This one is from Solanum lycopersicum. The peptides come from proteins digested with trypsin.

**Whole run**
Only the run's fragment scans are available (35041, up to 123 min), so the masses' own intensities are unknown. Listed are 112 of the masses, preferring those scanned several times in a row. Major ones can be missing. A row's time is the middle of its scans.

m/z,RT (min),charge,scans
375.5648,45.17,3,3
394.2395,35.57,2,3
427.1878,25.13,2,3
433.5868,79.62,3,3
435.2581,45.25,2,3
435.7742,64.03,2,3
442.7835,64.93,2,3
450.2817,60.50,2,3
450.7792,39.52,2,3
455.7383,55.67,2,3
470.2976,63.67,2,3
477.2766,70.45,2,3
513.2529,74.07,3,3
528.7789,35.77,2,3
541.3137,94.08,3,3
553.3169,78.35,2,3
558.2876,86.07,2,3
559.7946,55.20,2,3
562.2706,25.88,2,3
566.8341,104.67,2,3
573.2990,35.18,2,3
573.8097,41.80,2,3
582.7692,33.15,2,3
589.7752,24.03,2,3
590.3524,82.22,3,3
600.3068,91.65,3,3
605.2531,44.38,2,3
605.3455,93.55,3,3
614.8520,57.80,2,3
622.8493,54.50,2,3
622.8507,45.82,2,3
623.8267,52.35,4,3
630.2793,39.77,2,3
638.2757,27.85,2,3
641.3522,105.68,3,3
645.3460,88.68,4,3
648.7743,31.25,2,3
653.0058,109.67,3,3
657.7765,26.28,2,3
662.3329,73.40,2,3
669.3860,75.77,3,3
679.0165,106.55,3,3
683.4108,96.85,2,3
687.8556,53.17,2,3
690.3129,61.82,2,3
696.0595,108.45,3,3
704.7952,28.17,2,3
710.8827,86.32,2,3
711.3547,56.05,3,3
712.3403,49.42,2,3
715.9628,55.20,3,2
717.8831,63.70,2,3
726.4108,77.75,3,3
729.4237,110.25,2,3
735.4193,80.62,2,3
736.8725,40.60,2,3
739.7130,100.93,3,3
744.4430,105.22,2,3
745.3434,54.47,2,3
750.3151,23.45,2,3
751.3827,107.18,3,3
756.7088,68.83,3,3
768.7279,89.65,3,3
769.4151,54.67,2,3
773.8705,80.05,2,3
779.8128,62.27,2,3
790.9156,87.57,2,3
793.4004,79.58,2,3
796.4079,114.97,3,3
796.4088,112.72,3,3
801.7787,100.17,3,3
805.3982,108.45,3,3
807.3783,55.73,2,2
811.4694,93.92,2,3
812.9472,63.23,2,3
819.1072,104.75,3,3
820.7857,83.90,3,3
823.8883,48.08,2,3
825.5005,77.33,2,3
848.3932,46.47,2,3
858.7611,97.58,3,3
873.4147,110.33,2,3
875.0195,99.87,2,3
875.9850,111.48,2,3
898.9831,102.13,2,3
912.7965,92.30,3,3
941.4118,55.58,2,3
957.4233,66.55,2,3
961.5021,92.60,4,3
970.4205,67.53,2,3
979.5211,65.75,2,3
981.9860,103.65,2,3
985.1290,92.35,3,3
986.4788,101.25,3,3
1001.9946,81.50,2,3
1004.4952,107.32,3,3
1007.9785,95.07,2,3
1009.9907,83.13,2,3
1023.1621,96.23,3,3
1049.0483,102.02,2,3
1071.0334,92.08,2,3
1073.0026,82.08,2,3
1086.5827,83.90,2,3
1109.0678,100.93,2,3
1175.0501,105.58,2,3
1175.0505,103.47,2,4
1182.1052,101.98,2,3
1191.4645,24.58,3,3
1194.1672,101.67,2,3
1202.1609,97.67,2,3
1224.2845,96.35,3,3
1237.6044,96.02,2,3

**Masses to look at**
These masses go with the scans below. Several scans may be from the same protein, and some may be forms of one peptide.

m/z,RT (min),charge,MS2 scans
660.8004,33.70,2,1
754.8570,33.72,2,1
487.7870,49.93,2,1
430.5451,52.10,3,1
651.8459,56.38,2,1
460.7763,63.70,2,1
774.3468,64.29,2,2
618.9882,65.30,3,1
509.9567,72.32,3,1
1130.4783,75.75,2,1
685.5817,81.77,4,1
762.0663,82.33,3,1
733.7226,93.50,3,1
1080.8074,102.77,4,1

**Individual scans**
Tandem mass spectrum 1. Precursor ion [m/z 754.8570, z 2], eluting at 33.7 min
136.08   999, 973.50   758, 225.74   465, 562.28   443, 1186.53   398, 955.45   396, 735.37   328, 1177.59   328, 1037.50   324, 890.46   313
Candidate peptides:
1. SNNGVM(ox)NTLATDGAK: 60%
Source protein: FAS1 domain-containing protein (LOC101265484, A0A3Q7J5H8), if the peptide is right
Matched peaks: y6+ at 562.28; y9+ at 890.46; y10+ at 1037.50; y10-CH4SO+ at 973.50

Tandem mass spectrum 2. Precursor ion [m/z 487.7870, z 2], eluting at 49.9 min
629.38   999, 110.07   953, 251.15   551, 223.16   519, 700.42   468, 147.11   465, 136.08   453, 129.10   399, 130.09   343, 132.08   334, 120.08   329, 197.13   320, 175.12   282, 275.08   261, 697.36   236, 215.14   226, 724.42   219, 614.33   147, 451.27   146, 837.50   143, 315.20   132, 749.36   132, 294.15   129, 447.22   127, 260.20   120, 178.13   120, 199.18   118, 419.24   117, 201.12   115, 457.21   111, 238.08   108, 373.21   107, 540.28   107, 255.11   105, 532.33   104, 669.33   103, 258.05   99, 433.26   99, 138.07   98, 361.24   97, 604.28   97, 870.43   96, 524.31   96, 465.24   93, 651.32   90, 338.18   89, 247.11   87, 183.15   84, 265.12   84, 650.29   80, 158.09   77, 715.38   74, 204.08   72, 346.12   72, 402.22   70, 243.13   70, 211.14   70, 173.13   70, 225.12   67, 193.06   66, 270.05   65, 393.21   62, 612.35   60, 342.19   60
Candidate peptides:
1. HLSIYTIK: 98%
Source protein: FAS1 domain-containing protein (LOC101265484, A0A3Q7J5H8)
Matched peaks: y1+ at 147.11; y2+ at 260.20; y3+ at 361.24; y4+ at 524.31; y6+ at 724.42; y7+ at 837.50; b2+ at 251.15; b3+ at 338.18; b4+ at 451.27; b5+ at 614.33; b6+ at 715.38; y1-H2O+ at 129.10; y1-NH3+ at 130.09; b4-H2O+ at 433.26; b6-H2O+ at 697.36; a2+ at 223.16; int SIYT at 465.24; imm H at 110.07; imm Y at 136.08
Probable co-eluting peptide: NC(cam)APIMLR/2 at m/z 487.75, with y1+ at 175.12; b2+ at 275.08; b3+ at 346.12; y3+ at 419.24; y4+ at 532.33; y5+ at 629.38; y6+ at 700.42

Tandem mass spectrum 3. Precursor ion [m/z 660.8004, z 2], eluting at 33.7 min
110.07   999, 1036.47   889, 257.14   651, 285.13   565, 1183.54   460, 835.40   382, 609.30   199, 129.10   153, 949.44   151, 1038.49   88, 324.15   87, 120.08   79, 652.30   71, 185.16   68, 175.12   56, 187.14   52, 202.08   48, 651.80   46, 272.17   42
Candidate peptides:
1. HFSNPESSYPR: 99%
Source protein: Uncharacterized protein (LOC101265548, A0A3Q7GQG1)
Matched peaks: y1+ at 175.12; y2+ at 272.17; y5+ at 609.30; y7+ at 835.40; y8+ at 949.44; y9+ at 1036.47; y10+ at 1183.54; b2+ at 285.13; a2+ at 257.14; p-H2O++ at 651.80; int SN at 202.08; imm H at 110.07; imm F at 120.08; p-H2O++ isotope at 652.30

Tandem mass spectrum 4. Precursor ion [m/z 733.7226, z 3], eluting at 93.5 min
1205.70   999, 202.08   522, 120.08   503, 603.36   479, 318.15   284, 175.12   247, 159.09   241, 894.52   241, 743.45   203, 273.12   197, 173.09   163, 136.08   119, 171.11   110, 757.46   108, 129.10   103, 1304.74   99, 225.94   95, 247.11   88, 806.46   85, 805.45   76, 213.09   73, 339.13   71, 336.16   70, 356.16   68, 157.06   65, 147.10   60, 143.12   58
Candidate peptides:
1. SNATWYTAVPTIHQILLDR: 90%
Source protein: Uncharacterized protein (LOC101265548, A0A3Q7GQG1)
Matched peaks: y1+ at 175.12; y6+ at 757.46; y7+ at 894.52; y10+ at 1205.70; y10++ at 603.36; b2+ at 202.08; b3+ at 273.12; b4-H2O+ at 356.16; int AV-CO at 143.12; int AV at 171.11; int AT at 173.09; int YTA-H2O at 318.15; int YTA at 336.16; imm Y at 136.08; imm W at 159.09

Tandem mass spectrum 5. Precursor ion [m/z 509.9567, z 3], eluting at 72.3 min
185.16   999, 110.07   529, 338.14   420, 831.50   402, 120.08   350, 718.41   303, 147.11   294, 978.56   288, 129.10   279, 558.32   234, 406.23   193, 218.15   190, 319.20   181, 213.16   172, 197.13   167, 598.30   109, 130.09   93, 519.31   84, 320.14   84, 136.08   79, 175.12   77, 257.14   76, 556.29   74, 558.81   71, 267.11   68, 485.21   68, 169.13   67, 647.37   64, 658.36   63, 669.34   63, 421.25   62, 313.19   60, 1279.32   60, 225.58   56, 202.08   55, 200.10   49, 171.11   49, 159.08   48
Candidate peptides:
1. LVAEHFLAQISTAK: 99%
Source protein: Uncharacterized protein (LOC101265548, A0A3Q7GQG1)
Matched peaks: y1+ at 147.11; y2+ at 218.15; y3+ at 319.20; y4+ at 406.23; y5+ at 519.31; y6+ at 647.37; y7+ at 718.41; y8+ at 831.50; y9+ at 978.56; y10++ at 558.32; y12++ at 658.36; b2+ at 213.16; y1-H2O+ at 129.10; y1-NH3+ at 130.09; a2+ at 185.16; int VA at 171.11; int AQ at 200.10; int EH at 267.11; int LAQ at 313.19; int AEH-H2O at 320.14; int AEH at 338.14; int AEHF at 485.21; imm H at 110.07; imm F at 120.08

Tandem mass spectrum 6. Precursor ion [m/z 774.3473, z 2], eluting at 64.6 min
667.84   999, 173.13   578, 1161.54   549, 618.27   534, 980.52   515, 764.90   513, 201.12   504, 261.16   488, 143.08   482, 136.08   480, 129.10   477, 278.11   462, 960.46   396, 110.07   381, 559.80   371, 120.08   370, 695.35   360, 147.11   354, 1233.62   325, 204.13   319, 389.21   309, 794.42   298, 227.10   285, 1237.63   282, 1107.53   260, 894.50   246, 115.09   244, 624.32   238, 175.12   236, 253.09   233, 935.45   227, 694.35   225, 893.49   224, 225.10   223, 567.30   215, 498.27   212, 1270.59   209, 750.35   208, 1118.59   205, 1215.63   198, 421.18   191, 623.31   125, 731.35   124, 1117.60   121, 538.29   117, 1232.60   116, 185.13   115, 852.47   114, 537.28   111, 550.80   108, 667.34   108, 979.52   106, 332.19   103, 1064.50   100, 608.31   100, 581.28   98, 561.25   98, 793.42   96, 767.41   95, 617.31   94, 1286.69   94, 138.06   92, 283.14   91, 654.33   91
Candidate peptides:
1. YNYFTQIGPEC(cam)R: 90%
Source protein: Leucine-rich repeat-containing N-terminal plant-type domain-containing protein (LOC101268253, A0A3Q7FKJ0)
Matched peaks: y1+ at 175.12; y4+ at 561.25; y5+ at 618.27; y6+ at 731.35; y8+ at 960.46; y9+ at 1107.53; y10+ at 1270.59; b2+ at 278.11; imm F at 120.08; imm Y at 136.08
Probable co-eluting peptide: SLIDHSVVASFGAGGK/2 at m/z 772.91, with y1+ at 147.11; b2+ at 201.12; y2+ at 204.13; y3+ at 261.16; y4+ at 332.19; y5+ at 389.21; y7+ at 623.31; y8+ at 694.35; y9+ at 793.42; y11+ at 979.52

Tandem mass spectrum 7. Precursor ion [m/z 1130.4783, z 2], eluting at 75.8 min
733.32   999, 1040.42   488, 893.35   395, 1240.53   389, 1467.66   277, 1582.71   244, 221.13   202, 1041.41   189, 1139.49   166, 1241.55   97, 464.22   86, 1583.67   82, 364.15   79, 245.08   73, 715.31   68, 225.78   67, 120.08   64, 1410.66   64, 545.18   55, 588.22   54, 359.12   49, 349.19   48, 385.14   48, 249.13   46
Candidate peptides:
1. TFDENADGGLTVFC(cam)PGDDAMK: 99%
Source protein: FAS1 domain-containing protein (LOC101265484, A0A3Q7J5H8)
Matched peaks: y3+ at 349.19; y4+ at 464.22; y7+ at 733.32; y8+ at 893.35; y9+ at 1040.42; y10+ at 1139.49; y11+ at 1240.53; y13+ at 1410.66; y14+ at 1467.66; y15+ at 1582.71; b2+ at 249.13; b3+ at 364.15; y7-H2O+ at 715.31; a2+ at 221.13; int DE at 245.08; int DEN at 359.12; int PGDD at 385.14; imm F at 120.08

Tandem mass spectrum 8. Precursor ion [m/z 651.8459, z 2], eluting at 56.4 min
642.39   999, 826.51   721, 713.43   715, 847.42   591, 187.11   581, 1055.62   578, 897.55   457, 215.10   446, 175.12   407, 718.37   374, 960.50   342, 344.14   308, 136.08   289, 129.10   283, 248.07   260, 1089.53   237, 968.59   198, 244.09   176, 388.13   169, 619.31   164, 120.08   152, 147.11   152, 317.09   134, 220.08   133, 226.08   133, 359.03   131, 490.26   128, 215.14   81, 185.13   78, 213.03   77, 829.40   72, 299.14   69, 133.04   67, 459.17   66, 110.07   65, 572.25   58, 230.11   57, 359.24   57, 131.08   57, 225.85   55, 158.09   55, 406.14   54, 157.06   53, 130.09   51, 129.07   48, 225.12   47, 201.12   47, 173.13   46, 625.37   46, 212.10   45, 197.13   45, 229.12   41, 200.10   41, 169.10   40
Candidate peptides:
1. SC(cam)SAALAPSVLAR: 99%
Source protein: Uncharacterized protein (LOC101265548, A0A3Q7GQG1)
Matched peaks: y1+ at 175.12; y3+ at 359.24; y6+ at 642.39; y7+ at 713.43; y8+ at 826.51; y9+ at 897.55; y10+ at 968.59; y11+ at 1055.62; b2+ at 248.07; b4+ at 406.14; y1-NH3+ at 158.09; y6-NH3+ at 625.37; b3-H2O+ at 317.09; b4-H2O+ at 388.13; b5-H2O+ at 459.17; b6-H2O+ at 572.25; a2+ at 220.08; int AP at 169.10; int AL at 185.13; int SV at 187.11; int SAA-H2O at 212.10; int SAA at 230.11; imm C(cam) at 133.04
Probable co-eluting peptide: DVEIEVETVDR/2 at m/z 652.32, with b2+ at 215.10; b3+ at 344.14; y4+ at 490.26; y5+ at 619.31; y6+ at 718.37; y7+ at 847.42; y8+ at 960.50

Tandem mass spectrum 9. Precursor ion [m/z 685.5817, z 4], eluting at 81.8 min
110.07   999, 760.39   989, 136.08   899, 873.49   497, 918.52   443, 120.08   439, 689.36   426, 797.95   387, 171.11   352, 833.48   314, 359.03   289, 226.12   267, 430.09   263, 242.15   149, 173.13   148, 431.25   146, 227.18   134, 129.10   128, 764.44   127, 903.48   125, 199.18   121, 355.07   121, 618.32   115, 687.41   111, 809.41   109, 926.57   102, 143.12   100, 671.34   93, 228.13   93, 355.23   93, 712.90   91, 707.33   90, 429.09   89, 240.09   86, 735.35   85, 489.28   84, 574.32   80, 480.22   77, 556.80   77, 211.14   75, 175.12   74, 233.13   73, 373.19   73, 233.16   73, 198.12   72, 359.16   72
Candidate peptides:
1. YPQFSTFNHYLTETHLAAEINSR: 90%
Source protein: FAS1 domain-containing protein (LOC101265484, A0A3Q7J5H8)
Matched peaks: y1+ at 175.12; y4+ at 489.28; y5+ at 618.32; y6+ at 689.36; y7+ at 760.39; y8+ at 873.49; y12++ at 671.34; y14++ at 809.41; y19+++ at 735.35; y3-NH3+ at 359.16; a2+ at 233.13; int PQ-CO at 198.12; int PQ at 226.12; int IN at 228.13; int PQF at 373.19; imm H at 110.07; imm F at 120.08; imm Y at 136.08

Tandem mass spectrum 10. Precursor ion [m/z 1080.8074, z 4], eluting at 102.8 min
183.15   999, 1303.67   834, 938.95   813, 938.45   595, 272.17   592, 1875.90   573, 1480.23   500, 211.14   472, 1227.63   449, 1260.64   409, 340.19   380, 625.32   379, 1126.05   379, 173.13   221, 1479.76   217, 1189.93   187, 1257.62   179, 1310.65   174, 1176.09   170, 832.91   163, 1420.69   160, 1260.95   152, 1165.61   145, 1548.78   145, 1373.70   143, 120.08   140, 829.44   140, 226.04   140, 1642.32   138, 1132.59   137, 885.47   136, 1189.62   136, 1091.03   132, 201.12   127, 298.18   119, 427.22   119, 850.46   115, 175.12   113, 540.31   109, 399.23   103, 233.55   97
Candidate peptides:
1. ISPIEVDAVLVSHPEIAQAVAFGVPDDKYGEEINC(cam)AVIPR picked at isotope +2: 65%
2. ISPIEVDAVLVSHPEIAQ(deam)AVAFGVPDDKYGEEINC(cam)AVIPR picked at isotope +1: 25%
Deamidation and a 13C precursor both add about 1 Da.
Source protein: Uncharacterized protein (LOC101265548, A0A3Q7GQG1)
Matched peaks (best match): y1+ at 175.12; y2+ at 272.17; y7+ at 829.44; y11+ at 1257.62; y12+ at 1420.69; y13+ at 1548.78; y16+ at 1875.90; y16++ at 938.45; y27++ at 1479.76; b2+ at 201.12; b3+ at 298.18; b5+ at 540.31; b16++ at 850.46; a2+ at 173.13; int PIE at 340.19; int DAVL at 399.23; int SPIE at 427.22; int PIEVDA at 625.32; imm F at 120.08; y16++ isotope at 938.95

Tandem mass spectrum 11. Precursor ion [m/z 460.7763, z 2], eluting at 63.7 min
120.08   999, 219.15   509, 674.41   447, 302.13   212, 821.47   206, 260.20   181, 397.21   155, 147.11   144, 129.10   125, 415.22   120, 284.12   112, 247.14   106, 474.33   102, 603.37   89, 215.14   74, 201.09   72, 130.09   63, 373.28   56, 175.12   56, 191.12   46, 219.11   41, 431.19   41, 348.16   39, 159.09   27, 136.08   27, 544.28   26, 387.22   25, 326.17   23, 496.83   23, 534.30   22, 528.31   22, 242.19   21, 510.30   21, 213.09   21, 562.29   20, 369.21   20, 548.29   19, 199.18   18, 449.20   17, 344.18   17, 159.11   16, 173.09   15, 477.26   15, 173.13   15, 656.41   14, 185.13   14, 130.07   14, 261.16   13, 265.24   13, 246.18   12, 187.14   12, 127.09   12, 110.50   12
Candidate peptides:
1. VFAETLLK: 99%
Source protein: FAS1 domain-containing protein (LOC101265484, A0A3Q7J5H8)
Matched peaks: y1+ at 147.11; y2+ at 260.20; y3+ at 373.28; y4+ at 474.33; y5+ at 603.37; y6+ at 674.41; y7+ at 821.47; b2+ at 247.14; y1-H2O+ at 129.10; y1-NH3+ at 130.09; y2-H2O+ at 242.19; a2+ at 219.15; int AE-CO at 173.09; int TL-CO at 187.14; int FA-CO at 191.12; int AE at 201.09; int TL at 215.14; int FA at 219.11; int AET-H2O at 284.12; int AET at 302.13; int ETL-H2O at 326.17; int ETL at 344.18; int FAE at 348.16; int AETL at 415.22; int FAET at 449.20; imm F at 120.08

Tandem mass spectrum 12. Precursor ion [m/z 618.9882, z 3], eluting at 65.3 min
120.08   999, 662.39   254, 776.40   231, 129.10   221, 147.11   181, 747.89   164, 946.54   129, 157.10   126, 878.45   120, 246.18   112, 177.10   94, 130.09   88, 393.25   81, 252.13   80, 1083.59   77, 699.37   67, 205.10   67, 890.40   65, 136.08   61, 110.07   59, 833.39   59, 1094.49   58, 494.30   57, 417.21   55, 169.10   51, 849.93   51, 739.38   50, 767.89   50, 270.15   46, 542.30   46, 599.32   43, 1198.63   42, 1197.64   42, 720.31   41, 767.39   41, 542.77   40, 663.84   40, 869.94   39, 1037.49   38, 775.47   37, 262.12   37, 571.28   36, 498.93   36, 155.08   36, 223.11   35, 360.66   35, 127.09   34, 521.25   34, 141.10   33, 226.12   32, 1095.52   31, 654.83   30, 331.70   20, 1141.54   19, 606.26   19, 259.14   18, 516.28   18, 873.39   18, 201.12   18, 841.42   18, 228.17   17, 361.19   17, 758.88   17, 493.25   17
Candidate peptides:
1. VGFGPAENHGNLPATFVK: 99%
Source protein: FAS1 domain-containing protein (LOC101265484, A0A3Q7J5H8)
Matched peaks: y1+ at 147.11; y2+ at 246.18; y3+ at 393.25; y4+ at 494.30; y6+ at 662.39; y6++ at 331.70; y7+ at 775.47; y9+ at 946.54; y10+ at 1083.59; y10++ at 542.30; y11+ at 1197.64; y11++ at 599.32; y12++ at 663.84; y13++ at 699.37; y14++ at 747.89; y15++ at 776.40; y16++ at 849.93; y17++ at 878.45; b2+ at 157.10; b4+ at 361.19; y1-NH3+ at 130.09; y2-H2O+ at 228.17; y12-H2O++ at 654.83; y14-NH3++ at 739.38; y15-H2O++ at 767.39; y15-NH3++ at 767.89; y16-NH3++ at 841.42; y17-NH3++ at 869.94; a2+ at 129.10; int GP-CO at 127.09; int PA-CO at 141.10; int GP at 155.08; int PA at 169.10; int GF-CO at 177.10; int GF at 205.10; int GPA at 226.12; int PAT-H2O at 252.13; int GFG at 262.12; int PAT at 270.15; int PATFV at 516.28; int PAENHG at 606.26; imm H at 110.07; imm F at 120.08

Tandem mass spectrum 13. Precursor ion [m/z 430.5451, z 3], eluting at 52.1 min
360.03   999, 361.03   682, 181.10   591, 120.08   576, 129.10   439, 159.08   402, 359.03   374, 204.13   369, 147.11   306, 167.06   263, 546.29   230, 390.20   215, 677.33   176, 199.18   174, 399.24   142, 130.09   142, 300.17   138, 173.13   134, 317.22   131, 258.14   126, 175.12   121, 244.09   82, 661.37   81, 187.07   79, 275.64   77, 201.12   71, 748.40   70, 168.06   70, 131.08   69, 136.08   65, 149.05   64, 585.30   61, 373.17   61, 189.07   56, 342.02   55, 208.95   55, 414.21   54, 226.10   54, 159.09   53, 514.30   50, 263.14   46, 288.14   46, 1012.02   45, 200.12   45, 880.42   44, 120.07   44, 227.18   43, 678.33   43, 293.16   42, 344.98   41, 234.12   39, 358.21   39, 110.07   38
Candidate peptides:
1. VTGDLEENGDLK: 80%
Source protein: non-specific serine/threonine protein kinase (A0A3Q7HE91), if the peptide is right
Matched peaks: y1+ at 147.11; y5+ at 546.29; b2+ at 201.12; b3+ at 258.14; b4+ at 373.17; y1-H2O+ at 129.10; y1-NH3+ at 130.09; a2+ at 173.13
Probable co-eluting peptide: LSFGVGGPK/2 at m/z 431.24, with y4+ at 358.21; y6+ at 514.30; y7+ at 661.37; y8+ at 748.40

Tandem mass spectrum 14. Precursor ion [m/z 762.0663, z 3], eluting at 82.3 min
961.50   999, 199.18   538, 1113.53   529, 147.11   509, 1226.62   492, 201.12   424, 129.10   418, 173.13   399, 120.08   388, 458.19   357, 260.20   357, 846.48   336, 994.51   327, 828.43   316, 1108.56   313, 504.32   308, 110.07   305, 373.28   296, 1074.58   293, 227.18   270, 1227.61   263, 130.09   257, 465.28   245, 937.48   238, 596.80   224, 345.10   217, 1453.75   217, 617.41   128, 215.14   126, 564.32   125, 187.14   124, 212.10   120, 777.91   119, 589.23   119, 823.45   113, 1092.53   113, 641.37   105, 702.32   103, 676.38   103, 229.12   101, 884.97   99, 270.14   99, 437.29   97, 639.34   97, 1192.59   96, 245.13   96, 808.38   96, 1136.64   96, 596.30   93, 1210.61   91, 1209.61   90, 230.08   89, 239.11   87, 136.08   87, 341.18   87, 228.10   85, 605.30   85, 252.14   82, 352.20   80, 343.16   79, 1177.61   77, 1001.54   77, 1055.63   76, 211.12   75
Candidate peptides: unidentified

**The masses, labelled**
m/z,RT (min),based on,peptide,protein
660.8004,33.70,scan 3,HFSNPESSYPR,Uncharacterized protein (A0A3Q7GQG1)
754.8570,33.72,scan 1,SNNGVM(ox)NTLATDGAK (uncertain),"FAS1 domain-containing protein (A0A3Q7J5H8), if the peptide is right"
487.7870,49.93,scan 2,HLSIYTIK,FAS1 domain-containing protein (A0A3Q7J5H8)
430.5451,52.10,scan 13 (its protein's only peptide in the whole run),VTGDLEENGDLK (uncertain),"non-specific serine/threonine protein kinase (A0A3Q7HE91), if the peptide is right (rests on one peptide)"
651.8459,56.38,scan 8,SC(cam)SAALAPSVLAR,Uncharacterized protein (A0A3Q7GQG1)
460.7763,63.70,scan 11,VFAETLLK,FAS1 domain-containing protein (A0A3Q7J5H8)
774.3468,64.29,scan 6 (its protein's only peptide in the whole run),YNYFTQIGPEC(cam)R,Leucine-rich repeat-containing N-terminal plant-type domain-containing protein (A0A3Q7FKJ0) (rests on one peptide)
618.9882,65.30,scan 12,VGFGPAENHGNLPATFVK,FAS1 domain-containing protein (A0A3Q7J5H8)
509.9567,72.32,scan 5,LVAEHFLAQISTAK,Uncharacterized protein (A0A3Q7GQG1)
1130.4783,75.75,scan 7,TFDENADGGLTVFC(cam)PGDDAMK,FAS1 domain-containing protein (A0A3Q7J5H8)
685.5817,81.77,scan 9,YPQFSTFNHYLTETHLAAEINSR,FAS1 domain-containing protein (A0A3Q7J5H8)
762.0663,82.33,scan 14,unlabelled,-
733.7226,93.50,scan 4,SNATWYTAVPTIHQILLDR,Uncharacterized protein (A0A3Q7GQG1)
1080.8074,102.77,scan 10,ISPIEVDAVLVSHPEIAQAVAFGVPDDKYGEEINC(cam)AVIPR picked at isotope +2 (uncertain),Uncharacterized protein (A0A3Q7GQG1)

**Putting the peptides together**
- Scans 2, 7, 9, 11 and 12: 5 peptides of FAS1 domain-containing protein (LOC101265484, A0A3Q7J5H8). These scans cover residues 37-59, 79-86, 140-157, 203-210 and 216-236 of its 415 residues. Scan 1 may belong here too.
- Scans 3, 4, 5, 8 and 10: 5 peptides of Uncharacterized protein (LOC101265548, A0A3Q7GQG1). These scans cover residues 249-278, 284-296, 418-457 and 502-515 of its 521 residues.